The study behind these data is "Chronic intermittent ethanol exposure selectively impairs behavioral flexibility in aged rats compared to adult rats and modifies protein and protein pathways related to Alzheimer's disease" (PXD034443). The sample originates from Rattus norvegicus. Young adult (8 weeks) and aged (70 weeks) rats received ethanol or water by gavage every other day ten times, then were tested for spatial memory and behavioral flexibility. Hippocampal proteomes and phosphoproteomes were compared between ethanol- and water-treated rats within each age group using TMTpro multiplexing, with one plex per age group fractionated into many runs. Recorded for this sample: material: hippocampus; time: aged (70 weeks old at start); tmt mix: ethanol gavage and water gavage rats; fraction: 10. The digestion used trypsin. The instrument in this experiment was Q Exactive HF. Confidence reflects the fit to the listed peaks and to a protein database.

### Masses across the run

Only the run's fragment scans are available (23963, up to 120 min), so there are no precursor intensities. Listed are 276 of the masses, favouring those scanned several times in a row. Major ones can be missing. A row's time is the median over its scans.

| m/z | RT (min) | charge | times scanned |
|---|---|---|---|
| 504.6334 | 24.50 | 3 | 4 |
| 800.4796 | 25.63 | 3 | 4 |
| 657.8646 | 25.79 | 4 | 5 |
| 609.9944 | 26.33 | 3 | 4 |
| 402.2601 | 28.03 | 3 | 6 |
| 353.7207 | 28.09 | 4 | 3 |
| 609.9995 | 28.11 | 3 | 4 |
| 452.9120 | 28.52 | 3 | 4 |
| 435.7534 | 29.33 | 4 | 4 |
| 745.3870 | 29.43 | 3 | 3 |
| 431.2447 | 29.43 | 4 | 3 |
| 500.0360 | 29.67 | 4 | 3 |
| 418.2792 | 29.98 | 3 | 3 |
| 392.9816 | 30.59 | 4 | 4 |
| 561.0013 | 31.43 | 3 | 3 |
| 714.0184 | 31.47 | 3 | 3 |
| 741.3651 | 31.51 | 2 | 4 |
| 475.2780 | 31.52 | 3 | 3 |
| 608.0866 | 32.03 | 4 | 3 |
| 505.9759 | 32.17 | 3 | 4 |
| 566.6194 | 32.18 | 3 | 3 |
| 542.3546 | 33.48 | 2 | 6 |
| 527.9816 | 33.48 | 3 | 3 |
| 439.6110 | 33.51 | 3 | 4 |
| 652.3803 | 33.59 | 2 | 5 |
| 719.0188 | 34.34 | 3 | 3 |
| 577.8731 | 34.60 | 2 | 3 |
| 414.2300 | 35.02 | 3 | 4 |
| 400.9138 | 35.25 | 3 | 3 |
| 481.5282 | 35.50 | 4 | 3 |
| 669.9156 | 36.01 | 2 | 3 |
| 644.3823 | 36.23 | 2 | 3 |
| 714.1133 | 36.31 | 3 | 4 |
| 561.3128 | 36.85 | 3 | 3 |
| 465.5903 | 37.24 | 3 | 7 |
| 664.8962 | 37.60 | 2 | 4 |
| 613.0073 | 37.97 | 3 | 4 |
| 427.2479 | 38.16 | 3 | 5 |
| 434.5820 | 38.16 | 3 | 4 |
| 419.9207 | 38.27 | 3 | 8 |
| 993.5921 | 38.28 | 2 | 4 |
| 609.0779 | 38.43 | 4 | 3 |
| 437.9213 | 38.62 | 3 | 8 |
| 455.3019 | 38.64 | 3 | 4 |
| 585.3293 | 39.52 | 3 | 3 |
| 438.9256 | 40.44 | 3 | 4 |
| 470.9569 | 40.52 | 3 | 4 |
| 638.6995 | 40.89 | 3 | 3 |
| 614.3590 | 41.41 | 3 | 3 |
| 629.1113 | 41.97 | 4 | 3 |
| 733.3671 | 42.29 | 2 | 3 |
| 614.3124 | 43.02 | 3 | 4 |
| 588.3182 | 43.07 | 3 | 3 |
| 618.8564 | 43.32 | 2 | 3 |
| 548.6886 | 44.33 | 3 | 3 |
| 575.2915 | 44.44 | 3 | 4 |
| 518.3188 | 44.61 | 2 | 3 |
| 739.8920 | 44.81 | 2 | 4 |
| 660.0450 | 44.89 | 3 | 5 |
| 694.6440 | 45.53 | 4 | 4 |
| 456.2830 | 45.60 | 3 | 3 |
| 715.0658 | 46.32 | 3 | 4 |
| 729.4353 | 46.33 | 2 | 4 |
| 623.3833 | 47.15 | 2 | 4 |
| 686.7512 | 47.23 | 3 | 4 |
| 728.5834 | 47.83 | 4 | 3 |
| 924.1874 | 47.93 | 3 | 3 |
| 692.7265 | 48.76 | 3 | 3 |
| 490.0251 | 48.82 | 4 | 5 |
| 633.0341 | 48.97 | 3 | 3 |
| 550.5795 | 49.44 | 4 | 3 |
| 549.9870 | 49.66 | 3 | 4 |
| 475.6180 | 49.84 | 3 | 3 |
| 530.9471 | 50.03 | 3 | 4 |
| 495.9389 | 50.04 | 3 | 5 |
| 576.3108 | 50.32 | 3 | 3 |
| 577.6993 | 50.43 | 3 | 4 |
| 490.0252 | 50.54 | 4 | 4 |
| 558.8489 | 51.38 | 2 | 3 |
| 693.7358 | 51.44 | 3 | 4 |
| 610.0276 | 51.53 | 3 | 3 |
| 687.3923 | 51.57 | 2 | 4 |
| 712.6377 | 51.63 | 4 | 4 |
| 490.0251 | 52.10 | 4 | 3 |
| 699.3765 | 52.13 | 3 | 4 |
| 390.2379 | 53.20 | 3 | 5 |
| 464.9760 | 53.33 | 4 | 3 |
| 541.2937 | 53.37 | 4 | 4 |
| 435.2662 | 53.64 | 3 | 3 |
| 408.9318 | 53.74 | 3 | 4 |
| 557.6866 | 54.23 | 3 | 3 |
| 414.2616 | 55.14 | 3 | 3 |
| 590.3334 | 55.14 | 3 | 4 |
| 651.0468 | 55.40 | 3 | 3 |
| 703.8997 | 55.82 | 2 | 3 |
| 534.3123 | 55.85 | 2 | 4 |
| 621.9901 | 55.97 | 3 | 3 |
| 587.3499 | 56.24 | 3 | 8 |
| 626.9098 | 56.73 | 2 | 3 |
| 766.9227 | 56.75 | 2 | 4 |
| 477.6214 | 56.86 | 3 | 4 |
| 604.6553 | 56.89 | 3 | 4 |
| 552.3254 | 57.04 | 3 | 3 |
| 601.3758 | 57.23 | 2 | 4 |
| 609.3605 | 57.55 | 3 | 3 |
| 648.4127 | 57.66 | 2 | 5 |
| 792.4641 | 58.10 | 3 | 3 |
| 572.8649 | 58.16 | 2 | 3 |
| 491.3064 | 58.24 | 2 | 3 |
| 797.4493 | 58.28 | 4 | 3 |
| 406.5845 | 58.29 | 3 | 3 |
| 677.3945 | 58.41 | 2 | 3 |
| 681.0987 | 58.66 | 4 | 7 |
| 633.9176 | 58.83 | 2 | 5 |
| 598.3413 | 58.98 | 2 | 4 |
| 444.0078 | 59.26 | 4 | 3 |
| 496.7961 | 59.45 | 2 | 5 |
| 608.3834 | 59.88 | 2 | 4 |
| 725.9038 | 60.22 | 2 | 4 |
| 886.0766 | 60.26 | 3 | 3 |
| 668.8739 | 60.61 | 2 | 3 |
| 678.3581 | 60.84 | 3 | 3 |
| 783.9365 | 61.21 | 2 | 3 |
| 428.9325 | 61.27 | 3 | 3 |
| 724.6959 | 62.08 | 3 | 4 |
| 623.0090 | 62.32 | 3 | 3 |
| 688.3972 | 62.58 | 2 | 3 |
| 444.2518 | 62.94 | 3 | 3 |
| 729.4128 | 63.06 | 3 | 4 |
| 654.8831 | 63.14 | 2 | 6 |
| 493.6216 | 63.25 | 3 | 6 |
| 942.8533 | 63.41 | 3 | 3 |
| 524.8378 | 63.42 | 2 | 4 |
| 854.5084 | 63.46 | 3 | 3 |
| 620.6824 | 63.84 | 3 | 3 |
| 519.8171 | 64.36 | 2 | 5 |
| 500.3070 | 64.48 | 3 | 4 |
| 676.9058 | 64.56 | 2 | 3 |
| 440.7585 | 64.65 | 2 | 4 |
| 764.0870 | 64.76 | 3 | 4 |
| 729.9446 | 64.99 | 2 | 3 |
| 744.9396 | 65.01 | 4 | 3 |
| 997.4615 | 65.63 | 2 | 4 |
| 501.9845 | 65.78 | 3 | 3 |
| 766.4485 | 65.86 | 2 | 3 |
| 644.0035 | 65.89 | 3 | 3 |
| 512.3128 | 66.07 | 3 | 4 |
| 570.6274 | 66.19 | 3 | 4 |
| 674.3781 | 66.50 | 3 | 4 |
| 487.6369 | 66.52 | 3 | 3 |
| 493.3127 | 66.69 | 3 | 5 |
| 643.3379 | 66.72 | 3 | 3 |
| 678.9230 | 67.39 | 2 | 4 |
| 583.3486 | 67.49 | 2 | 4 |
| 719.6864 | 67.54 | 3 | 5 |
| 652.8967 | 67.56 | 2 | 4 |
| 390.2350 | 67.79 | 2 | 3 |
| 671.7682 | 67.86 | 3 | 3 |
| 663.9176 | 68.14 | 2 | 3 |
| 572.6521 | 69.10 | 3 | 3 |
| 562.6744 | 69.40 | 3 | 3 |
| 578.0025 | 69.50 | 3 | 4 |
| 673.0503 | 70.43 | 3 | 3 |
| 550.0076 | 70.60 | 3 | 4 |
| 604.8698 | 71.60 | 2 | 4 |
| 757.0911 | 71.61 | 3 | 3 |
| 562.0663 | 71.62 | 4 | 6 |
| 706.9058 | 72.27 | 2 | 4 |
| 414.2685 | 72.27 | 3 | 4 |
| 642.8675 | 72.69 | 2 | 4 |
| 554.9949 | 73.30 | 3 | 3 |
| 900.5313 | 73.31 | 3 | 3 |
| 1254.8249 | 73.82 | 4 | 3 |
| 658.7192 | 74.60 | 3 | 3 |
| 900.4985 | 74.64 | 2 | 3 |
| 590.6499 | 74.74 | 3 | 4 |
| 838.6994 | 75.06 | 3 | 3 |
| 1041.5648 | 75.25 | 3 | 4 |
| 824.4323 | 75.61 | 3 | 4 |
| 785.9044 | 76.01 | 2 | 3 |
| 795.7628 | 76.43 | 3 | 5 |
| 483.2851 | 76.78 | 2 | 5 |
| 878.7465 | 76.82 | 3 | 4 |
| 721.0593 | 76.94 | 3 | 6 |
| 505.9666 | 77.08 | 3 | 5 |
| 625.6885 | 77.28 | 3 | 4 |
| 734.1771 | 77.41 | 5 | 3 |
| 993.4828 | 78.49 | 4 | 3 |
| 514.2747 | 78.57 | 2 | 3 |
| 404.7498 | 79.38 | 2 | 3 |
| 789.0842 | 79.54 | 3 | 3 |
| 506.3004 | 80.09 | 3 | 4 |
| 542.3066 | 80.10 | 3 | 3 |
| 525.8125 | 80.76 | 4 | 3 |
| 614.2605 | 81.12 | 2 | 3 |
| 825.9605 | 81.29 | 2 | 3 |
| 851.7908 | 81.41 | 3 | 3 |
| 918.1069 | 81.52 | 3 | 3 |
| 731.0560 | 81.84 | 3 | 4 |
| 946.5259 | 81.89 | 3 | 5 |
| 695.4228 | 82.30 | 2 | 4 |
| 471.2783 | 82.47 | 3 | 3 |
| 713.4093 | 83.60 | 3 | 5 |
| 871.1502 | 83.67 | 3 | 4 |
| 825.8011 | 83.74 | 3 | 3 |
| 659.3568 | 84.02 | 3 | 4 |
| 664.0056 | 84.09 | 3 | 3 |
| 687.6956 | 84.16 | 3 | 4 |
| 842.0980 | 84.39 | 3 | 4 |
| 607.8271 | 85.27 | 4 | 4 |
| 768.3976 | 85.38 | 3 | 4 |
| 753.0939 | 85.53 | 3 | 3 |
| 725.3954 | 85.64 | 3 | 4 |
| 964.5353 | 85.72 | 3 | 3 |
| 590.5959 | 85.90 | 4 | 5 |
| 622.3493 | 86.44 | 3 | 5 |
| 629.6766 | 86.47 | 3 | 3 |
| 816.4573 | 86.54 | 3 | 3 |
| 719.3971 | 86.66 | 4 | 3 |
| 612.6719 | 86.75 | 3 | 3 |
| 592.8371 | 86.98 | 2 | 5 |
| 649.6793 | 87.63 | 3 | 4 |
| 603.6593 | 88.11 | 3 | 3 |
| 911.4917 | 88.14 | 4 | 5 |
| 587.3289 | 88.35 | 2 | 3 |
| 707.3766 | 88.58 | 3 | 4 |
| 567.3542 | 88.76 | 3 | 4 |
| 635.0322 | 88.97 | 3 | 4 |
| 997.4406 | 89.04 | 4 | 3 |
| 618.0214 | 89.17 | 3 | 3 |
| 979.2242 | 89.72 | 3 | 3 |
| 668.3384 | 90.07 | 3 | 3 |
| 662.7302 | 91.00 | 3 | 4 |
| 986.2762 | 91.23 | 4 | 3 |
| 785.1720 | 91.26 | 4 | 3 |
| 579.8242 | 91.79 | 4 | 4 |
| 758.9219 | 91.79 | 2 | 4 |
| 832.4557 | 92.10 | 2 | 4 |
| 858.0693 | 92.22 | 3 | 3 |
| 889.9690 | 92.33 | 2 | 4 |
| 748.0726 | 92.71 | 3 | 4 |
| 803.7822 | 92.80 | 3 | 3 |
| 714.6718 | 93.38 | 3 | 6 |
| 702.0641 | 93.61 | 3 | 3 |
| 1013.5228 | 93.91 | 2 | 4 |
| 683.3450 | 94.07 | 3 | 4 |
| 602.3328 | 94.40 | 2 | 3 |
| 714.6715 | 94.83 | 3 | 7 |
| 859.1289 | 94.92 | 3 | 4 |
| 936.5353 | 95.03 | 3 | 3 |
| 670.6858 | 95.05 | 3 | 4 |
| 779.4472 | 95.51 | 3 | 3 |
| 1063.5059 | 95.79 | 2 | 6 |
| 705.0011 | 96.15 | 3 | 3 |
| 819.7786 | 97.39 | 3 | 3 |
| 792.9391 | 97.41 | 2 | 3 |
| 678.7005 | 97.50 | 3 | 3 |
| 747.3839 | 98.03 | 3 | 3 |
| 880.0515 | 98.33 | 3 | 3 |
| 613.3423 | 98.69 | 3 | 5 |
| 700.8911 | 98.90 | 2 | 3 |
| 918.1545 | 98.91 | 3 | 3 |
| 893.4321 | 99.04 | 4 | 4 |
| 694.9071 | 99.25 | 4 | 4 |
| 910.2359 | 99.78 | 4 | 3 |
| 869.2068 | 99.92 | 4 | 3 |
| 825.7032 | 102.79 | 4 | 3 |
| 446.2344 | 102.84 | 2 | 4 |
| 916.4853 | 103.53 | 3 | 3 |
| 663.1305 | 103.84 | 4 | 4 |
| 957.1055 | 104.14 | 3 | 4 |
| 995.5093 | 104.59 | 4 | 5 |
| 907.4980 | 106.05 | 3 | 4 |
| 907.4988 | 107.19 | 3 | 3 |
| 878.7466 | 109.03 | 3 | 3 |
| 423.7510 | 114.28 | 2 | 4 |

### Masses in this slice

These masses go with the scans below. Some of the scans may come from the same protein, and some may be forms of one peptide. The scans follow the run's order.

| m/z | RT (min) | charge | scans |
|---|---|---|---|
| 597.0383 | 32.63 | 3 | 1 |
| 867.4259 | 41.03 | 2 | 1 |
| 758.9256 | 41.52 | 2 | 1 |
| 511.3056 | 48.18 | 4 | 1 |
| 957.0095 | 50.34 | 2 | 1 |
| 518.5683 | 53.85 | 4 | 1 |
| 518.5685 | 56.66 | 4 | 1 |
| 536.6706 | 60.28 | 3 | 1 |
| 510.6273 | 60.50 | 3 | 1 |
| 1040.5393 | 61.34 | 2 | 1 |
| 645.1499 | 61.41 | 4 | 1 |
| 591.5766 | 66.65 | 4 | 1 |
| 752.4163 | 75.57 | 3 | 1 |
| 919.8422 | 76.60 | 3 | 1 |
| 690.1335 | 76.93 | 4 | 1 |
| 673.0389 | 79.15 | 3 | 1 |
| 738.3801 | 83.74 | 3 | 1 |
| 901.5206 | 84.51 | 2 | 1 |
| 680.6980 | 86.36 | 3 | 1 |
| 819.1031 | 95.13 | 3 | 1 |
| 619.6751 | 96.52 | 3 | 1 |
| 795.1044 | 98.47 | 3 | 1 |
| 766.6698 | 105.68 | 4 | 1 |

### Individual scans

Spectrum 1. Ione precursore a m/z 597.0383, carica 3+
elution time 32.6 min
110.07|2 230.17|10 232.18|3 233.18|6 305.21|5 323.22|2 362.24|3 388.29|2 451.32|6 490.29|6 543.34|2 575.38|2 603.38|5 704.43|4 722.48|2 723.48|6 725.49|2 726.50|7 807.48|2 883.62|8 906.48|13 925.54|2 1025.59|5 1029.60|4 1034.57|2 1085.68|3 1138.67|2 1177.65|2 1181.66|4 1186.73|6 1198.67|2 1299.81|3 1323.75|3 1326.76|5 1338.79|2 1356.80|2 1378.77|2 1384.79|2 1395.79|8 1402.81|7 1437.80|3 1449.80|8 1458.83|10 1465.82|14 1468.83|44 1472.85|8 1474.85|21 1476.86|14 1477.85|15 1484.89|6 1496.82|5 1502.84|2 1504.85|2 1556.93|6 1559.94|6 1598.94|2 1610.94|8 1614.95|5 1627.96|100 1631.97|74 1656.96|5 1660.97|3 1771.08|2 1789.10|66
Proposed sequence: (tmtpro)-GQITSDK(tmtpro)K(tmtpro)
Est. probability: 0.90
Peak assignments: {"cleaved tag": 305.21, "b1": 362.24, "y1": 451.32, "b2": 490.29, "y4 2+": 543.34, "a3": 575.38, "b3": 603.38, "b4": 704.43, "y2": 883.62, "b6": 906.48, "y4": 1085.68, "y5": 1186.73, "y6": 1299.81, "b7": 1338.79, "precursor": 1789.10}

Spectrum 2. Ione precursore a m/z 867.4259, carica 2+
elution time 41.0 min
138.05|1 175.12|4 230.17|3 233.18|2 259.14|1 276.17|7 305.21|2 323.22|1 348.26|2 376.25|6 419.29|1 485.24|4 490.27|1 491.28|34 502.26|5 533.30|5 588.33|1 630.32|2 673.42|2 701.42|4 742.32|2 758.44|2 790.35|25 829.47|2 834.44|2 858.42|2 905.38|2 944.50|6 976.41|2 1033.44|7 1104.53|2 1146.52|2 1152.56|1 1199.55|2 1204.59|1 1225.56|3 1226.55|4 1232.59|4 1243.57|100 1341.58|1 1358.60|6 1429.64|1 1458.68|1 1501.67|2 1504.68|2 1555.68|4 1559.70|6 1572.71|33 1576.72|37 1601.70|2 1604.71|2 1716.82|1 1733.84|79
Proposed sequence: (tmtpro)-ADPLGADC(cam)QPETR
Est. probability: 0.99
Peak assignments: {"y1": 175.12, "y2-NH3": 259.14, "y2": 276.17, "cleaved tag": 305.21, "a1": 348.26, "b1": 376.25, "y4-NH3": 485.24, "b2": 491.28, "y4": 502.26, "b3": 588.33, "y5": 630.32, "a4": 673.42, "b4": 701.42, "b5": 758.44, "y6": 790.35, "b6": 829.47, "precursor-H2O 2+": 858.42, "y7": 905.38, "b7": 944.50, "y8": 976.41, "y9": 1033.44, "b8": 1104.53, "y10": 1146.52, "a9": 1204.59, "y11-H2O": 1225.56, "y11-NH3": 1226.55, "b9": 1232.59, "y11": 1243.57, "y12-NH3": 1341.58, "y12": 1358.60, "b11": 1458.68, "precursor": 1733.84}

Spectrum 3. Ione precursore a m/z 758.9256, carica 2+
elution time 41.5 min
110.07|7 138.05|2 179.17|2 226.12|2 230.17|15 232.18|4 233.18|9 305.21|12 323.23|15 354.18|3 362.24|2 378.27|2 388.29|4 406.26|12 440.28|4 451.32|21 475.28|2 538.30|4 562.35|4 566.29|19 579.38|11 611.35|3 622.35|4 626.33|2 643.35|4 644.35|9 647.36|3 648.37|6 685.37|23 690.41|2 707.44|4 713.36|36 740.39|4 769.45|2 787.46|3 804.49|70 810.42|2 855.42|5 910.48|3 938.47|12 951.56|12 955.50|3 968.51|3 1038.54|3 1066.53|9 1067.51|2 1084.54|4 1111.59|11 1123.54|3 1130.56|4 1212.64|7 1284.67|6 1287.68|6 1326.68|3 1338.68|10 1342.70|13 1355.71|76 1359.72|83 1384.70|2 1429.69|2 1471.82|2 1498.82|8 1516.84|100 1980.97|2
Proposed sequence: (tmtpro)-TC(cam)FPQQK(tmtpro)
Est. probability: 0.99
Peak assignments: {"cleaved tag": 305.21, "internal PQQ": 354.18, "a1": 378.27, "b1": 406.26, "y1": 451.32, "a2": 538.30, "y2-NH3": 562.35, "b2": 566.29, "y2": 579.38, "a3": 685.37, "y3-NH3": 690.41, "y3": 707.44, "b3": 713.36, "y4-NH3": 787.46, "y4": 804.49, "b4": 810.42, "a5": 910.48, "b5": 938.47, "y5": 951.56, "a6": 1038.54, "b6": 1066.53, "y6": 1111.59, "precursor": 1516.84}

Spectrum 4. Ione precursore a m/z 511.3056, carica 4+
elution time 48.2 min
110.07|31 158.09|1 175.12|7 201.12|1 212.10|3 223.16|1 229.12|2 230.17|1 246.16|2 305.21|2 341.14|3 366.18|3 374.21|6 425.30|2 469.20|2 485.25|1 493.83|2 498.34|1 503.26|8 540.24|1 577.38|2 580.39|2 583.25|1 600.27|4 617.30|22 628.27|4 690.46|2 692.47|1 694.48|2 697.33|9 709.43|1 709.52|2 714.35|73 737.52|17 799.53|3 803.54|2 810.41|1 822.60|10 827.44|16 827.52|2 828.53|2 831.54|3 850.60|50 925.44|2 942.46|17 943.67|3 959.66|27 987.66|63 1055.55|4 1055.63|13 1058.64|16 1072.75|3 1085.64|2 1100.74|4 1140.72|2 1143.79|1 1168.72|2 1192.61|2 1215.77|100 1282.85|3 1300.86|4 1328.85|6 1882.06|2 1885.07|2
Proposed sequence: (tmtpro)-K(tmtpro)IHIDLPNEQAR
Est. probability: 0.99
Peak assignments: {"H immonium": 110.07, "y1-NH3": 158.09, "y1": 175.12, "internal ID-CO": 201.12, "internal PN": 212.10, "internal ID": 229.12, "y2": 246.16, "cleaved tag": 305.21, "internal PNE": 341.14, "internal HID": 366.18, "y3": 374.21, "internal PNEQ": 469.20, "y4-H2O": 485.25, "y4": 503.26, "internal PNEQA": 540.24, "y5-NH3": 600.27, "y5": 617.30, "y6-NH3": 697.33, "a1": 709.52, "y6": 714.35, "b1": 737.52, "y7-NH3": 810.41, "a2": 822.60, "y7": 827.44, "b2": 850.60, "y8-NH3": 925.44, "y8": 942.46, "a3": 959.66, "b3": 987.66, "y9": 1055.55, "a4": 1072.75, "b4": 1100.74, "y10": 1192.61, "b5": 1215.77, "a6": 1300.86, "b6": 1328.85}

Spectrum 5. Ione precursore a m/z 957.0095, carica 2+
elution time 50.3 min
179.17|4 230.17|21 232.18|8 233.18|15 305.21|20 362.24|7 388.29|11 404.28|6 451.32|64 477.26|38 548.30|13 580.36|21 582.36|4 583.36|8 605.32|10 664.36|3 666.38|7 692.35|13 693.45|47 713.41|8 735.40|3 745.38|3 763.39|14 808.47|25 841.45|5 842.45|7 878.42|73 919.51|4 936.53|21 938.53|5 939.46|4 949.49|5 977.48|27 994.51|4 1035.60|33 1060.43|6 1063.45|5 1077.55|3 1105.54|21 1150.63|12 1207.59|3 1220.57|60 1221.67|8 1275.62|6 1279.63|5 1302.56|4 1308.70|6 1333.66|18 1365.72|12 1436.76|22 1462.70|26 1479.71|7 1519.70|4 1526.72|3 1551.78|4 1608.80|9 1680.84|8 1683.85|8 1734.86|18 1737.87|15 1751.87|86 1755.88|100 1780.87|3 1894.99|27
Proposed sequence: (tmtpro)-GDAGSADVQDLEK(tmtpro)
Est. probability: 0.99
Peak assignments: {"cleaved tag": 305.21, "b1": 362.24, "y1": 451.32, "b2": 477.26, "b3": 548.30, "y2": 580.36, "b4": 605.32, "a5": 664.36, "b5": 692.35, "y3": 693.45, "a6": 735.40, "b6-H2O": 745.38, "b6": 763.39, "y4": 808.47, "b7": 878.42, "y5-NH3": 919.51, "y5": 936.53, "a8": 949.49, "b8": 977.48, "y6": 1035.60, "a9": 1077.55, "b9": 1105.54, "y7": 1150.63, "b10": 1220.57, "y8": 1221.67, "y9": 1308.70, "b11": 1333.66, "y10": 1365.72, "y11": 1436.76, "b12": 1462.70, "y12": 1551.78}

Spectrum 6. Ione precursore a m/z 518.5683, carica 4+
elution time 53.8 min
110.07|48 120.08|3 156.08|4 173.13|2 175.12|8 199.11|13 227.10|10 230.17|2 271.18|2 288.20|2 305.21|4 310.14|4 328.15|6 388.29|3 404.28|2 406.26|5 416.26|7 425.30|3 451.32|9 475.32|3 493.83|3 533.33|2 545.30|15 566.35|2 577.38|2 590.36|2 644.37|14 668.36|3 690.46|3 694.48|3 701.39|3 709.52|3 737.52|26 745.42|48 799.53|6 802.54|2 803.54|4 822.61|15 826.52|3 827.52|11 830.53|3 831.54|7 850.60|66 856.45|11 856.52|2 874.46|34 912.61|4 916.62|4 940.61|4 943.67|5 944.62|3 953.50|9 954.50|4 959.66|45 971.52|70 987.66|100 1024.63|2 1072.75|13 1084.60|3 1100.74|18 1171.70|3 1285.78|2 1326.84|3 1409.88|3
Proposed sequence: (tmtpro)-K(tmtpro)IHLPETVEQLR
Est. probability: 0.99
Peak assignments: {"H immonium": 110.07, "y1": 175.12, "internal PE-CO": 199.11, "internal PE": 227.10, "y2-NH3": 271.18, "y2": 288.20, "cleaved tag": 305.21, "internal PET-H2O": 310.14, "internal PET": 328.15, "y3": 416.26, "y4": 545.30, "y5": 644.37, "a1": 709.52, "b1": 737.52, "y6": 745.42, "a2": 822.61, "b2": 850.60, "y7-H2O": 856.45, "y7": 874.46, "y8-H2O": 953.50, "y8-NH3": 954.50, "a3": 959.66, "y8": 971.52, "b3": 987.66, "a4": 1072.75, "y9": 1084.60, "b4": 1100.74, "b6": 1326.84, "b7-H2O": 1409.88}

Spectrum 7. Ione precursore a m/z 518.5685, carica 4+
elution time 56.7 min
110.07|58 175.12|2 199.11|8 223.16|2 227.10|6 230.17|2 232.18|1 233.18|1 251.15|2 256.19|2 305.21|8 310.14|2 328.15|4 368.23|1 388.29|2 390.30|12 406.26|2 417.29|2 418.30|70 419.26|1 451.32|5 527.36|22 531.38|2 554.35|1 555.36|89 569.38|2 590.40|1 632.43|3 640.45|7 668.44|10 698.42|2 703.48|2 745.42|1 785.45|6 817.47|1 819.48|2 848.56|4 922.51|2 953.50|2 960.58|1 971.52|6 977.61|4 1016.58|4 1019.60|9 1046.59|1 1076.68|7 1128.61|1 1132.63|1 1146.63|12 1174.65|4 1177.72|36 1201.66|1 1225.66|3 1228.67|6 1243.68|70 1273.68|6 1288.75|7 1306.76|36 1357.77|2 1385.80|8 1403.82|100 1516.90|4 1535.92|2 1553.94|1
Proposed sequence: (tmtpro)-IHLPETVEQLRK(tmtpro)
Est. probability: 0.99
Peak assignments: {"H immonium": 110.07, "internal PE-CO": 199.11, "internal HL-CO": 223.16, "internal PE": 227.10, "internal HL": 251.15, "cleaved tag": 305.21, "internal PET-H2O": 310.14, "internal PET": 328.15, "a1": 390.30, "b1": 418.30, "y1": 451.32, "a2": 527.36, "b2": 555.36, "y2-NH3": 590.40, "a3": 640.45, "b3": 668.44, "y3-NH3": 703.48, "y4": 848.56, "y5-NH3": 960.58, "y5": 977.61, "y6": 1076.68, "y7": 1177.72, "y8-H2O": 1288.75, "y8": 1306.76, "y9-H2O": 1385.80, "y9": 1403.82, "y10": 1516.90}
Likely co-fragmented peptide: (tmtpro)-ILTHSELAPLR (3+, m/z 518.65): y1 175.12, b2 531.38, y5 569.38, b3 632.43, y6 698.42, y7 785.45, y8 922.51

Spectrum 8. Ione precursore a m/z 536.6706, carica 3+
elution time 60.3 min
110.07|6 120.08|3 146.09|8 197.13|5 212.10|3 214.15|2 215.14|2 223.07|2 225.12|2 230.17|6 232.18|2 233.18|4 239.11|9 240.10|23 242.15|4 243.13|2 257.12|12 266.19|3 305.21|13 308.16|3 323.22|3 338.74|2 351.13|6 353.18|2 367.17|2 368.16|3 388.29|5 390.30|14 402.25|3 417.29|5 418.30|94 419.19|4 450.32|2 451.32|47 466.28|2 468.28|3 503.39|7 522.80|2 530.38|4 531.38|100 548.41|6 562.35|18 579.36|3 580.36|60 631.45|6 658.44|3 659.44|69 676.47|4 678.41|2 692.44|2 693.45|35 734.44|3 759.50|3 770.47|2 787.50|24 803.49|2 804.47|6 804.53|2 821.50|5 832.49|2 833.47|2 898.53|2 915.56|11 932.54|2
Proposed sequence: (tmtpro)-LIQQQLEK(tmtpro)
Est. probability: 0.99
Peak assignments: {"internal IQ-CO": 214.15, "internal LE-CO": 215.14, "internal LE-H2O": 225.12, "internal IQ": 242.15, "internal LE": 243.13, "internal QQ": 257.12, "cleaved tag": 305.21, "a1": 390.30, "y4-H2O 2+": 402.25, "b1": 418.30, "y1": 451.32, "y5-H2O 2+": 466.28, "a2": 503.39, "b2": 531.38, "y2-H2O": 562.35, "y2": 580.36, "a3": 631.45, "b3": 659.44, "y3": 693.45, "a4": 759.50, "b4-NH3": 770.47, "b4": 787.50, "y4-H2O": 803.49, "y4-NH3": 804.47, "y4": 821.50, "b5-NH3": 898.53, "b5": 915.56, "y5-NH3": 932.54}

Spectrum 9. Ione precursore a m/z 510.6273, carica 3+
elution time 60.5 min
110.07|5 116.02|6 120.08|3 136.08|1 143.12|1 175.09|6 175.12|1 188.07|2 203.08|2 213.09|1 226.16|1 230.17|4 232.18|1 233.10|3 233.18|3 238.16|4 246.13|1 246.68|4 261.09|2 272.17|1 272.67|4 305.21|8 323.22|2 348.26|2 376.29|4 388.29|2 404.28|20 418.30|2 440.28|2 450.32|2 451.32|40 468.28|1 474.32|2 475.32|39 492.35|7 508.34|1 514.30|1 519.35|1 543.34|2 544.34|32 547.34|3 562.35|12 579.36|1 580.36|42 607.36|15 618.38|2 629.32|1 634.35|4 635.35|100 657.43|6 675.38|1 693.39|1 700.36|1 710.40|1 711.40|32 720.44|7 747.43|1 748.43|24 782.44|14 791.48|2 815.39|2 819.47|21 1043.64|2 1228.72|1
Proposed sequence: (tmtpro)-VAC(cam)IAMEK(tmtpro)
Est. probability: 0.99
Peak assignments: {"internal AM-CO": 175.09, "internal AM": 203.08, "y1 2+": 226.16, "internal ME-CO": 233.10, "internal ME": 261.09, "cleaved tag": 305.21, "a1": 376.29, "b1": 404.28, "y1": 451.32, "b2": 475.32, "y2-H2O": 562.35, "y2": 580.36, "a3": 607.36, "b3": 635.35, "y3-H2O": 693.39, "y3": 711.40, "a4": 720.44, "b4": 748.43, "y4": 782.44, "a5": 791.48, "b5": 819.47}

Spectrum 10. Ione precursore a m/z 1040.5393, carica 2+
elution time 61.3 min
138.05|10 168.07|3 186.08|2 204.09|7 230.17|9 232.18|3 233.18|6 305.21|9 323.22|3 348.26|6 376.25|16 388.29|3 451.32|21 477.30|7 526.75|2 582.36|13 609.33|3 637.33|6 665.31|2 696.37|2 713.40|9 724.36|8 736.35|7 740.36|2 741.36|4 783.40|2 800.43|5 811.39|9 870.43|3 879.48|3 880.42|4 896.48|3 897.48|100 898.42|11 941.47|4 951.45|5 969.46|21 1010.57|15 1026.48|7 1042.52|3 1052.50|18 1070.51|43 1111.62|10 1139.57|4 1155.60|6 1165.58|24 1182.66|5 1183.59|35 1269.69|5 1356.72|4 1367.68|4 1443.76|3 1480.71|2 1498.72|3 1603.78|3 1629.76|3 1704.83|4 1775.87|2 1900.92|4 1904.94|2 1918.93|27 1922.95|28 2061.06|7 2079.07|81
Proposed sequence: (tmtpro)-ATC(cam)SSSATLPSMMK(tmtpro)
Est. probability: 0.99
Peak assignments: {"cleaved tag": 305.21, "a1": 348.26, "b1": 376.25, "y1": 451.32, "b2": 477.30, "y2": 582.36, "a3": 609.33, "b3": 637.33, "a4": 696.37, "y3": 713.40, "b4": 724.36, "y4-NH3": 783.40, "y4": 800.43, "b5": 811.39, "a6": 870.43, "y5-H2O": 879.48, "b6-H2O": 880.42, "y5": 897.48, "b6": 898.42, "a7": 941.47, "b7-H2O": 951.45, "b7": 969.46, "y6": 1010.57, "a8": 1042.52, "b8-H2O": 1052.50, "b8": 1070.51, "y7": 1111.62, "a9": 1155.60, "b9-H2O": 1165.58, "y8": 1182.66, "b9": 1183.59, "y9": 1269.69, "y10": 1356.72, "b11": 1367.68, "y11": 1443.76, "b12-H2O": 1480.71, "b12": 1498.72, "y12": 1603.78, "b13": 1629.76, "y13": 1704.83}

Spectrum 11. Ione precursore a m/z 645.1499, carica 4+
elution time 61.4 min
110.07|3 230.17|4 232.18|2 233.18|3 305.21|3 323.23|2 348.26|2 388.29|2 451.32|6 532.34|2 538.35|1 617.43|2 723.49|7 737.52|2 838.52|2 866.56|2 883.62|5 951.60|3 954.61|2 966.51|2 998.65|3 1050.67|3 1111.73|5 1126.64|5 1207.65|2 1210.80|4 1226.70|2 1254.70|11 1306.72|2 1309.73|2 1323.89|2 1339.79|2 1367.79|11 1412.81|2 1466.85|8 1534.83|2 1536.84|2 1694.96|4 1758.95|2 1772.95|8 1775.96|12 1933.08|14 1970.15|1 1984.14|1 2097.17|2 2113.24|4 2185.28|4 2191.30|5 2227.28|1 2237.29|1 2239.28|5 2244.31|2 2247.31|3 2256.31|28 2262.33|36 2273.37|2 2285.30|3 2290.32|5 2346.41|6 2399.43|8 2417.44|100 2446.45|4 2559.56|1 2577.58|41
Proposed sequence: (tmtpro)-K(tmtpro)EMEQLVLDK(tmtpro)K(tmtpro)
Est. probability: 0.99
Peak assignments: {"cleaved tag": 305.21, "y1": 451.32, "b1": 737.52, "b2": 866.56, "y2": 883.62, "y3": 998.65, "y4": 1111.73, "b4": 1126.64, "y5": 1210.80, "a5": 1226.70, "b5": 1254.70, "y6": 1323.89, "a6": 1339.79, "b6": 1367.79, "b7": 1466.85, "b9": 1694.96, "precursor": 2577.58}

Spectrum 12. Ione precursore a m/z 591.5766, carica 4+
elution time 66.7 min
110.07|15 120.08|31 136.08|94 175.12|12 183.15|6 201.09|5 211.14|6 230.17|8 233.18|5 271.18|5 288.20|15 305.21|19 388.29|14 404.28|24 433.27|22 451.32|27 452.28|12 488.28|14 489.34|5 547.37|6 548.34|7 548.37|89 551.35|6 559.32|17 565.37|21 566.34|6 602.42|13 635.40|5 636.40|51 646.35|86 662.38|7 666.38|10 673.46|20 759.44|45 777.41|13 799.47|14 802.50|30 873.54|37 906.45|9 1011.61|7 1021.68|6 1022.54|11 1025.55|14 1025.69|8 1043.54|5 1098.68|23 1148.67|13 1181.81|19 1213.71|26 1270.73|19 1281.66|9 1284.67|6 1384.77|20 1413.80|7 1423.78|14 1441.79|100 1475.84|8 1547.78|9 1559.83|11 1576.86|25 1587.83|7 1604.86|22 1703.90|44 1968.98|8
Proposed sequence: (tmtpro)-VFDK(tmtpro)DGNGYISAAELR
Est. probability: 0.99
Peak assignments: {"F immonium": 120.08, "Y immonium": 136.08, "y1": 175.12, "internal AE": 201.09, "y2-NH3": 271.18, "y2": 288.20, "cleaved tag": 305.21, "b1": 404.28, "y4": 488.28, "internal DK(tmtpro)": 548.34, "b2": 551.35, "y5": 559.32, "y6": 646.35, "b3": 666.38, "y7": 759.44, "b4": 1098.68, "b5": 1213.71, "b6": 1270.73, "b7": 1384.77, "a8": 1413.80, "b8-H2O": 1423.78, "b8": 1441.79, "a9": 1576.86, "b9-NH3": 1587.83, "b9": 1604.86}

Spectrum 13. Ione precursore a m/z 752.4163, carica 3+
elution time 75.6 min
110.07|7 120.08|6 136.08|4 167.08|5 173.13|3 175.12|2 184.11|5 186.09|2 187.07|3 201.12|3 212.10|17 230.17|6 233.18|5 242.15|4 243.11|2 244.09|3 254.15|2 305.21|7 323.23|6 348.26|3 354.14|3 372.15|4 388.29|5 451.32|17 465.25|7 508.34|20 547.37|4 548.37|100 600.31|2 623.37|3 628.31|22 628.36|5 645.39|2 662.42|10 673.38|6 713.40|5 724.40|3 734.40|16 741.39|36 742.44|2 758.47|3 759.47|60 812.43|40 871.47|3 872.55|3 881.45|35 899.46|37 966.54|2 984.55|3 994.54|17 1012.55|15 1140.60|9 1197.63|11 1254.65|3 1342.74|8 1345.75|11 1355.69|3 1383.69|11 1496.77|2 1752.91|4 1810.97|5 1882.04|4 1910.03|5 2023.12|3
Proposed sequence: (tmtpro)-C(cam)YLASLQGGELPNPK(tmtpro)
Est. probability: 0.99
Peak assignments: {"Y immonium": 136.08, "internal SL-CO": 173.13, "internal PN-CO": 184.11, "internal QG": 186.09, "internal GE": 187.07, "internal SL": 201.12, "internal PN": 212.10, "internal LQ": 242.15, "internal QGG": 243.11, "internal GGE": 244.09, "cleaved tag": 305.21, "internal QGGE": 372.15, "y1": 451.32, "b1": 465.25, "y2": 548.37, "a2": 600.31, "b2": 628.31, "y3-NH3": 645.39, "y3": 662.42, "a3": 713.40, "b3": 741.39, "y4-NH3": 742.44, "y4": 759.47, "b4": 812.43, "a5": 871.47, "y5": 872.55, "b5-H2O": 881.45, "b5": 899.46, "a6": 984.55, "b6-H2O": 994.54, "b6": 1012.55, "b7": 1140.60, "b8": 1197.63, "b9": 1254.65, "a10": 1355.69, "b10": 1383.69, "b11": 1496.77}

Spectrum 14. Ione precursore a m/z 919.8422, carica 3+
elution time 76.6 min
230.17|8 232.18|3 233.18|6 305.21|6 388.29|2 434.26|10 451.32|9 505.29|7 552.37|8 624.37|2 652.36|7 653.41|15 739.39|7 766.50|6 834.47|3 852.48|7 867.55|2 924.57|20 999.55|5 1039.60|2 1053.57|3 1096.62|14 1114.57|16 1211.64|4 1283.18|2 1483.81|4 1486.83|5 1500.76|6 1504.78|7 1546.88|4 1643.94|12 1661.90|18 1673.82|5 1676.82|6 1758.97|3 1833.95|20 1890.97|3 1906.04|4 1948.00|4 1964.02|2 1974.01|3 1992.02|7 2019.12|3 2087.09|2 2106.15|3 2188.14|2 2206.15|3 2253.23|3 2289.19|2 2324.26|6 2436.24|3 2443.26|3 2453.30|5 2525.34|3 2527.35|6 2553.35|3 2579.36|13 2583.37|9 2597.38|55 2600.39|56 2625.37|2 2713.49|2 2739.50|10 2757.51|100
Proposed sequence: (tmtpro)-EAFSLFDK(tmtpro)DGDGTITTK(tmtpro)
Est. probability: 0.99
Peak assignments: {"cleaved tag": 305.21, "b1": 434.26, "y1": 451.32, "b2": 505.29, "y2": 552.37, "a3": 624.37, "b3": 652.36, "y3": 653.41, "b4": 739.39, "y4": 766.50, "b5-H2O": 834.47, "b5": 852.48, "y5": 867.55, "y6": 924.57, "b6": 999.55, "y7": 1039.60, "y8": 1096.62, "b7": 1114.57, "y9": 1211.64, "b8": 1546.88, "y10": 1643.94, "b9": 1661.90, "y11": 1758.97, "b11": 1833.95, "b12": 1890.97, "y12": 1906.04, "a13": 1964.02, "b13-H2O": 1974.01, "b13": 1992.02, "y13": 2019.12, "b14-H2O": 2087.09, "y14": 2106.15, "b15-H2O": 2188.14, "b15": 2206.15, "y15": 2253.23, "b16-H2O": 2289.19, "y16": 2324.26, "precursor": 2757.51}

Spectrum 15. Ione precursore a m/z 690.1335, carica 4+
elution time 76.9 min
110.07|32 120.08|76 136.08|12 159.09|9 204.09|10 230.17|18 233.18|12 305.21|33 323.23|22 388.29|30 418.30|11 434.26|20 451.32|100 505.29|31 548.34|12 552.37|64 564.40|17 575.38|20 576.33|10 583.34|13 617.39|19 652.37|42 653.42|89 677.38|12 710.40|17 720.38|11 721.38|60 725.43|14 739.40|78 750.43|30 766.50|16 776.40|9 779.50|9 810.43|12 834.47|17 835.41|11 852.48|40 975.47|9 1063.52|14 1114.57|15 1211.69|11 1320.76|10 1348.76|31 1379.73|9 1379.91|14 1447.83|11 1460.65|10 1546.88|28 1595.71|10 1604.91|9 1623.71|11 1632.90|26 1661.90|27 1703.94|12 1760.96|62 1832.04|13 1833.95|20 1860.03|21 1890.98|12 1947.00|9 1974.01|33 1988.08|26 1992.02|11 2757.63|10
The same neutral mass as scan 14, in a different charge state and at about the same time. Shared peaks include that scan's b9, b11, b12, b13, y1, y2, y3 and y4.
Proposed sequence: (tmtpro)-EAFSLFDK(tmtpro)DGDGTITTK(tmtpro)
Est. probability: 0.99
Peak assignments: {"F immonium": 120.08, "cleaved tag": 305.21, "b1": 434.26, "y1": 451.32, "b2": 505.29, "internal DK(tmtpro)": 548.34, "y2": 552.37, "b3": 652.37, "y3": 653.42, "internal DK(tmtpro)DG": 720.38, "b4-H2O": 721.38, "b4": 739.40, "y4": 766.50, "internal FDK(tmtpro)D": 810.43, "b5-H2O": 834.47, "b5": 852.48, "b7": 1114.57, "b8": 1546.88, "b9": 1661.90, "b11": 1833.95, "b12": 1890.98, "b13-H2O": 1974.01, "b13": 1992.02}

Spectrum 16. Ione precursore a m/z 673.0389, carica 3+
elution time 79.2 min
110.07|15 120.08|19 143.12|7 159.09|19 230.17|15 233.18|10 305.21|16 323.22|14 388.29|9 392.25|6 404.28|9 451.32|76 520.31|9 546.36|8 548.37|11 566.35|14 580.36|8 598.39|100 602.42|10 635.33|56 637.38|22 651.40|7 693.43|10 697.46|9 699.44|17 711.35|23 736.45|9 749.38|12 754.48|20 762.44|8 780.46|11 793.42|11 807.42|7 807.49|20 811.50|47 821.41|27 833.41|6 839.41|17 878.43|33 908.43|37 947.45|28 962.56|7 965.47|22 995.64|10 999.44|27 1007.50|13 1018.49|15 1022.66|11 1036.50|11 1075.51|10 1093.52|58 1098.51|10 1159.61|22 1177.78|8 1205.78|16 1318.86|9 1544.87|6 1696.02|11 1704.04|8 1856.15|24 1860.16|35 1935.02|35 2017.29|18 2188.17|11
Proposed sequence: (tmtpro)-SQDWGSAGLGGVFK(tmtpro)
Est. probability: 0.99
Peak assignments: {"F immonium": 120.08, "W immonium": 159.09, "cleaved tag": 305.21, "b1": 392.25, "y1": 451.32, "b2": 520.31, "y2": 598.39, "b3": 635.33, "y3": 697.46, "y4": 754.48, "a4": 793.42, "y5": 811.50, "b4": 821.41, "b5": 878.43, "b6-H2O": 947.45, "b6": 965.47, "b7-H2O": 1018.49, "b7": 1036.50, "b8-H2O": 1075.51, "b8": 1093.52}
Likely co-fragmented peptide: (tmtpro)-ALGFSISMEQAEK(tmtpro) (3+, m/z 673.71): b3 546.36, y2 580.36, y3 651.40, b4 693.43, b5 780.46

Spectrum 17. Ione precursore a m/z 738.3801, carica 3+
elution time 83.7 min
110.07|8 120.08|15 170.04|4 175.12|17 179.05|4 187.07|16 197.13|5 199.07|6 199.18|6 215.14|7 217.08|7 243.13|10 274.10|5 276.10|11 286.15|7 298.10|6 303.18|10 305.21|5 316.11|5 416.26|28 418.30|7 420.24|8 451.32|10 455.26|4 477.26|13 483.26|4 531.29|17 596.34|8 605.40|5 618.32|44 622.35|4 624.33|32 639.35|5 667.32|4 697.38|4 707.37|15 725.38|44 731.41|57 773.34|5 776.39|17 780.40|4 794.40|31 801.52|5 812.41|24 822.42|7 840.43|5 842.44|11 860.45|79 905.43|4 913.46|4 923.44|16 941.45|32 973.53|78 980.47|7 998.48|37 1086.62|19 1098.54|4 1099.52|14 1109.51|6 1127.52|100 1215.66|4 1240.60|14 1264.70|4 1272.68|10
Proposed sequence: (tmtpro)-DGFTSEGEILEISDIQR
Est. probability: 0.99
Peak assignments: {"F immonium": 120.08, "y1": 175.12, "internal EG": 187.07, "internal SE-H2O": 199.07, "internal EI-CO": 215.14, "internal SE": 217.08, "internal EI": 243.13, "internal SEG": 274.10, "y2-NH3": 286.15, "internal EGE-H2O": 298.10, "y2": 303.18, "cleaved tag": 305.21, "internal EGE": 316.11, "y3": 416.26, "b1": 420.24, "b2": 477.26, "y4": 531.29, "a3": 596.34, "y5": 618.32, "b3": 624.33, "a4": 697.38, "b4-H2O": 707.37, "b4": 725.38, "y6": 731.41, "b5-H2O": 794.40, "b5": 812.41, "y7-H2O": 842.44, "y7": 860.45, "a6": 913.46, "b6-H2O": 923.44, "b6": 941.45, "y8": 973.53, "b7-H2O": 980.47, "b7": 998.48, "y9": 1086.62, "a8": 1099.52, "b8-H2O": 1109.51, "b8": 1127.52, "y10": 1215.66, "b9": 1240.60, "y11": 1272.68}

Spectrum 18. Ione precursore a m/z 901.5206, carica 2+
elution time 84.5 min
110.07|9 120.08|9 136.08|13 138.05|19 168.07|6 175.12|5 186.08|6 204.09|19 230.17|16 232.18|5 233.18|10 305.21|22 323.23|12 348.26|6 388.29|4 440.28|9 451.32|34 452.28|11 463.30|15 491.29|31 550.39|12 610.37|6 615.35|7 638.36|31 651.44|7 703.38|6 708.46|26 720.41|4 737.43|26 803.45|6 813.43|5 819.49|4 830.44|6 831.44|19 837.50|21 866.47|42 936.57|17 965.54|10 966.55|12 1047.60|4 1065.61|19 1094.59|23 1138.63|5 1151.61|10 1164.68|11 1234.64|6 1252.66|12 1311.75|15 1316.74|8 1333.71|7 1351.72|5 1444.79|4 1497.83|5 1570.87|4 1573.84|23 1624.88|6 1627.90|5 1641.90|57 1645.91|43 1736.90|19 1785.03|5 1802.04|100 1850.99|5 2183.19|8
Proposed sequence: (tmtpro)-WFVEVEGTVK(tmtpro)
Est. probability: 0.99
Peak assignments: {"F immonium": 120.08, "cleaved tag": 305.21, "y1": 451.32, "a1": 463.30, "b1": 491.29, "y2": 550.39, "a2": 610.37, "b2": 638.36, "y3": 651.44, "y4": 708.46, "b3": 737.43, "y5-H2O": 819.49, "y5": 837.50, "b4": 866.47, "y6": 936.57, "b5": 965.54, "b5 isotope": 966.55, "y7-H2O": 1047.60, "y7": 1065.61, "b6": 1094.59, "b7": 1151.61, "y8": 1164.68, "b8-H2O": 1234.64, "b8": 1252.66, "y9": 1311.75, "b9-H2O": 1333.71, "b9": 1351.72, "precursor": 1802.04}

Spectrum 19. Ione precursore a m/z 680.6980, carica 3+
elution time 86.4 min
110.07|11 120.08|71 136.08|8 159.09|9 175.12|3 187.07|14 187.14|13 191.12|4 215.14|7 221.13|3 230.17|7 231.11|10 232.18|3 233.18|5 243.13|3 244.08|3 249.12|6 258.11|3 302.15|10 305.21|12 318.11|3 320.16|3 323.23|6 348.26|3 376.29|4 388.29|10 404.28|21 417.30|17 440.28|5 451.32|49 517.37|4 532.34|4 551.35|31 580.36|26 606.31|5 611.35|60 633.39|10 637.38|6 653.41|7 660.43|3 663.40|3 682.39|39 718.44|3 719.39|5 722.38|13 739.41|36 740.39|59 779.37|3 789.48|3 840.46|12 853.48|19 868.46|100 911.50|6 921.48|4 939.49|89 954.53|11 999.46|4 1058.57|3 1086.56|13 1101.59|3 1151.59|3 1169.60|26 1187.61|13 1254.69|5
Proposed sequence: (tmtpro)-VFMGEAFTIEC(cam)K(tmtpro)
Est. probability: 0.99
Peak assignments: {"F immonium": 120.08, "internal GE": 187.07, "internal TI-CO": 187.14, "internal TI": 215.14, "internal FT-CO": 221.13, "internal FT-H2O": 231.11, "internal IE": 243.13, "internal FT": 249.12, "internal GEA": 258.11, "internal AFT-H2O": 302.15, "cleaved tag": 305.21, "internal MGE": 318.11, "internal AFT": 320.16, "a1": 376.29, "b1": 404.28, "y1": 451.32, "b2": 551.35, "y2": 611.35, "b3": 682.39, "y3-H2O": 722.38, "b4": 739.41, "y3": 740.39, "a5": 840.46, "y4": 853.48, "b5": 868.46, "a6": 911.50, "b6-H2O": 921.48, "b6": 939.49, "y5": 954.53, "a7": 1058.57, "b7": 1086.56, "y6": 1101.59, "b8-H2O": 1169.60, "b8": 1187.61}

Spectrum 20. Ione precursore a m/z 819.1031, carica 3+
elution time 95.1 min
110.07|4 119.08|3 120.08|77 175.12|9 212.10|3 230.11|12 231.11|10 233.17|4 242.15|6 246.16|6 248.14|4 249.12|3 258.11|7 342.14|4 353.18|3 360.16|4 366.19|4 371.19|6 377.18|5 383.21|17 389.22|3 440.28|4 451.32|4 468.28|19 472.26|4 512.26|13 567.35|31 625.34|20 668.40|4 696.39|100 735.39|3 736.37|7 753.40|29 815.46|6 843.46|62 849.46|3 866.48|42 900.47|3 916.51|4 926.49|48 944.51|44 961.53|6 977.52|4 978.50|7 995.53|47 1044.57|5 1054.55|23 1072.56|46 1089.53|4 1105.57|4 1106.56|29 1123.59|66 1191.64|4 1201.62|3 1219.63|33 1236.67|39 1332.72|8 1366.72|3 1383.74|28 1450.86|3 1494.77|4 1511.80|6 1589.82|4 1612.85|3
Proposed sequence: (tmtpro)-YVEFTQFLQELQLEHAR
Est. probability: 0.99
Peak assignments: {"H immonium": 110.07, "F immonium": 120.08, "y1": 175.12, "internal TQ-H2O": 212.10, "internal TQ": 230.11, "internal FT-H2O": 231.11, "internal LQ": 242.15, "y2": 246.16, "internal FT": 249.12, "internal QE": 258.11, "internal LQE-H2O": 353.18, "y3-NH3": 366.19, "internal LQE": 371.19, "internal FTQ": 377.18, "y3": 383.21, "internal QFL": 389.22, "a1": 440.28, "b1": 468.28, "y4": 512.26, "b2": 567.35, "y5": 625.34, "a3": 668.40, "b3": 696.39, "y6-H2O": 735.39, "y6-NH3": 736.37, "y6": 753.40, "a4": 815.46, "b4": 843.46, "y7-NH3": 849.46, "y7": 866.48, "a5": 916.51, "b5-H2O": 926.49, "b5": 944.51, "y8-H2O": 977.52, "y8-NH3": 978.50, "y8": 995.53, "a6": 1044.57, "b6-H2O": 1054.55, "b6": 1072.56, "b15 2+": 1105.57, "y9-NH3": 1106.56, "y9": 1123.59, "a7": 1191.64, "b7-H2O": 1201.62, "b7": 1219.63, "y10": 1236.67, "b8": 1332.72, "y11-NH3": 1366.72, "y11": 1383.74, "y12-NH3": 1494.77, "y12": 1511.80, "b10": 1589.82, "y13": 1612.85}

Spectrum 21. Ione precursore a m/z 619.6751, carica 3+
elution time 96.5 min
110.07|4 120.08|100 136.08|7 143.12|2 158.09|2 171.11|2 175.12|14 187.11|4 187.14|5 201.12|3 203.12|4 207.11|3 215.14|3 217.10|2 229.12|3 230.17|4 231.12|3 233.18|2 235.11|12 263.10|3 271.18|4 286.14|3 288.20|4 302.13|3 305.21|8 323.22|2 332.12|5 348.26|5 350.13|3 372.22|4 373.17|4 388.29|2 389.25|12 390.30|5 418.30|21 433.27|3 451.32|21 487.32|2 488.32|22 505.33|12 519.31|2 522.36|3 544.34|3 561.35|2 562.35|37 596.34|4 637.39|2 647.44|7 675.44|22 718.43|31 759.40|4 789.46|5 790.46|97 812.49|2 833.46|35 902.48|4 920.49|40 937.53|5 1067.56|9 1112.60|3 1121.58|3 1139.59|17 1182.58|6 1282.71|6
Proposed sequence: (tmtpro)-ISGLDFSDVMVTIR
Est. probability: 0.99
Peak assignments: {"F immonium": 120.08, "internal GL-CO": 143.12, "y1-NH3": 158.09, "internal GL": 171.11, "y1": 175.12, "internal TI-CO": 187.14, "internal VT": 201.12, "internal VM-CO": 203.12, "internal FS-CO": 207.11, "internal TI": 215.14, "internal FS-H2O": 217.10, "internal LD": 229.12, "internal VM": 231.12, "internal FS": 235.11, "internal DF": 263.10, "y2-NH3": 271.18, "internal GLD": 286.14, "y2": 288.20, "internal SDV": 302.13, "cleaved tag": 305.21, "internal DFS-H2O": 332.12, "internal DFS": 350.13, "y3-NH3": 372.22, "internal SGLD": 373.17, "y3": 389.25, "a1": 390.30, "b1": 418.30, "b2-H2O": 487.32, "y4": 488.32, "b2": 505.33, "b3-H2O": 544.34, "b3": 562.35, "a4": 647.44, "b4": 675.44, "y6": 718.43, "b5": 790.46, "y7": 833.46, "y8-H2O": 902.48, "y8": 920.49, "b6": 937.53, "y9": 1067.56, "b8-H2O": 1121.58, "b8": 1139.59, "y10": 1182.58}

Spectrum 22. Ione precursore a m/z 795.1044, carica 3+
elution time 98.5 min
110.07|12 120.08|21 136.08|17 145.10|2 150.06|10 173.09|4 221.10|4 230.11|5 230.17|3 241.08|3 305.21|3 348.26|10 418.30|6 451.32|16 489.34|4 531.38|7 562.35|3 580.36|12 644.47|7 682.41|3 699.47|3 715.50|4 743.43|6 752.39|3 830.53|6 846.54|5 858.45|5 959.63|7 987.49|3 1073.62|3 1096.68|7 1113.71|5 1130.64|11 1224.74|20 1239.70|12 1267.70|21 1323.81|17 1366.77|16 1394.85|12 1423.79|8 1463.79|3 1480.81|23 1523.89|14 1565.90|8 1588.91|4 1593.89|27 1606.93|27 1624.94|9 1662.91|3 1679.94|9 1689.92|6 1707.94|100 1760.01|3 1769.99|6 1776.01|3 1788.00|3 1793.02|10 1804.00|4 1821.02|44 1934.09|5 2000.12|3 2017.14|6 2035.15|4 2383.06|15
Proposed sequence: (tmtpro)-LLLADENGHVGGINLLTAGAM
Est. probability: 0.99
Peak assignments: {"H immonium": 110.07, "internal TA-CO": 145.10, "y1": 150.06, "internal TA": 173.09, "y2": 221.10, "internal TAG": 230.11, "cleaved tag": 305.21, "b1": 418.30, "b2": 531.38, "b3": 644.47, "b4": 715.50, "b5": 830.53, "b7": 1073.62, "b8": 1130.64, "a9": 1239.70, "b9": 1267.70, "b10": 1366.77, "b11": 1423.79, "b12-NH3": 1463.79, "b12": 1480.81, "a13": 1565.90, "b13": 1593.89, "a14": 1679.94, "b14-H2O": 1689.92, "b14": 1707.94, "a15": 1793.02, "b15-NH3": 1804.00, "b15": 1821.02, "b16": 1934.09, "b17-H2O": 2017.14, "b17": 2035.15}

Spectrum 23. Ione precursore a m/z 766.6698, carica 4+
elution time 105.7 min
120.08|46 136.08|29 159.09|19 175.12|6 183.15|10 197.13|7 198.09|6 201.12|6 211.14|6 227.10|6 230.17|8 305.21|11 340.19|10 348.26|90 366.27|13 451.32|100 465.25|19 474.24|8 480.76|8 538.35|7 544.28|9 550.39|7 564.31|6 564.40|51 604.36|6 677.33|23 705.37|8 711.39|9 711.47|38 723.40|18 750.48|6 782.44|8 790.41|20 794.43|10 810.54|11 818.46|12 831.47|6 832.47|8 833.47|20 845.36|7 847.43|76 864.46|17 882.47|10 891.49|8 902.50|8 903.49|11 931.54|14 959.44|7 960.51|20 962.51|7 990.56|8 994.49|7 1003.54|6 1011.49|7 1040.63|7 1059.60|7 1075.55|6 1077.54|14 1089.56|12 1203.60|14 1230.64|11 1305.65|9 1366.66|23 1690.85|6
Proposed sequence: (tmtpro)-C(cam)PDLGIENYGVSVTTLTEVFLK(tmtpro)
Est. probability: 0.99
Peak assignments: {"F immonium": 120.08, "Y immonium": 136.08, "internal VT": 201.12, "cleaved tag": 305.21, "y1": 451.32, "b1": 465.25, "y2": 564.40, "b3": 677.33, "y3": 711.47, "b4": 790.41, "y4": 810.54, "b5": 847.43, "b6": 960.51, "y6": 1040.63, "b7": 1089.56, "b8": 1203.60, "b9": 1366.66, "b13-H2O": 1690.85}

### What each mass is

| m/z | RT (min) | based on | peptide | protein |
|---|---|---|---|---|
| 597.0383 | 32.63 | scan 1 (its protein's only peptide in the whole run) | (tmtpro)-GQITSDK(tmtpro)K(tmtpro) | Kcnq5 (rests on one peptide) |
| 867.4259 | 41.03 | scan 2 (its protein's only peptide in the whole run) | (tmtpro)-ADPLGADC(cam)QPETR | Hgsnat (rests on one peptide) |
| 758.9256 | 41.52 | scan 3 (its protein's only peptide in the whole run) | (tmtpro)-TC(cam)FPQQK(tmtpro) | Dtnb (rests on one peptide) |
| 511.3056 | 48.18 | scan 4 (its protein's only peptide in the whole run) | (tmtpro)-K(tmtpro)IHIDLPNEQAR | Psmc6 (rests on one peptide) |
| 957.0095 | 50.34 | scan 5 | (tmtpro)-GDAGSADVQDLEK(tmtpro) | Signal recognition particle receptor subunit beta (Q7TP24) |
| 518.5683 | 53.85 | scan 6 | (tmtpro)-K(tmtpro)IHLPETVEQLR | Cask |
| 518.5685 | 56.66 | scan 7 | (tmtpro)-IHLPETVEQLRK(tmtpro) | Cask |
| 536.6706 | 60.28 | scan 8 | (tmtpro)-LIQQQLEK(tmtpro) | Signal recognition particle receptor subunit beta (Q7TP24) |
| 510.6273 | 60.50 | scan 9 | (tmtpro)-VAC(cam)IAMEK(tmtpro) | Cask |
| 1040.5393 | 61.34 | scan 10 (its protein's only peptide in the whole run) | (tmtpro)-ATC(cam)SSSATLPSMMK(tmtpro) | Slc1a4 (rests on one peptide) |
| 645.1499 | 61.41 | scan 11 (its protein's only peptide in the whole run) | (tmtpro)-K(tmtpro)EMEQLVLDK(tmtpro)K(tmtpro) | Syap1 (rests on one peptide) |
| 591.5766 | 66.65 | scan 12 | (tmtpro)-VFDK(tmtpro)DGNGYISAAELR | Calm1 |
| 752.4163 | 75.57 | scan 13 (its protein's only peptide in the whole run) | (tmtpro)-C(cam)YLASLQGGELPNPK(tmtpro) | Tiam2 (rests on one peptide) |
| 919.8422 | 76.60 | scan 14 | (tmtpro)-EAFSLFDK(tmtpro)DGDGTITTK(tmtpro) | Calm1 |
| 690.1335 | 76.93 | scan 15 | (tmtpro)-EAFSLFDK(tmtpro)DGDGTITTK(tmtpro) | Calm1 |
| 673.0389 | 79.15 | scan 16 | (tmtpro)-SQDWGSAGLGGVFK(tmtpro) | Ythdc2 |
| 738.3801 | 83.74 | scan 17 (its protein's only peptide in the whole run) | (tmtpro)-DGFTSEGEILEISDIQR | Iglon5 (rests on one peptide) |
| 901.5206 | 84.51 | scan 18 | (tmtpro)-WFVEVEGTVK(tmtpro) | Acaca |
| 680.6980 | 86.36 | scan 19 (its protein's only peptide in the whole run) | (tmtpro)-VFMGEAFTIEC(cam)K(tmtpro) | Icam2 (rests on one peptide) |
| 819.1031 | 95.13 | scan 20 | (tmtpro)-YVEFTQFLQELQLEHAR | Slc25a12 |
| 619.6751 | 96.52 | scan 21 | (tmtpro)-ISGLDFSDVMVTIR | Slc25a12 |
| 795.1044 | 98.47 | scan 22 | (tmtpro)-LLLADENGHVGGINLLTAGAM | Slc25a12 |
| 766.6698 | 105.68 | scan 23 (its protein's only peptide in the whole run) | (tmtpro)-C(cam)PDLGIENYGVSVTTLTEVFLK(tmtpro) | Abca8a (rests on one peptide) |

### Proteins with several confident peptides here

- Scans 5 and 8: 2 peptides of Signal recognition particle receptor subunit beta (Q7TP24). These scans cover residues 901-908 and 962-974 of its 980 residues.
- Scans 6, 7 and 9: 3 peptides of Peripheral plasma membrane protein CASK (Cask, Q62915). These scans cover residues 285-297 and 670-677 of its 909 residues.
- Scans 12, 14 and 15: 2 peptides of Calmodulin-1 (Calm1, P0DP29). These scans cover residues 15-31 and 92-107 of its 149 residues.
- Scans 20, 21 and 22: 3 peptides of Electrogenic aspartate/glutamate antiporter SLC25A12, mitochondrial (Slc25a12, F1LX07). These scans cover residues 147-163, 177-190 and 506-526 of its 676 residues.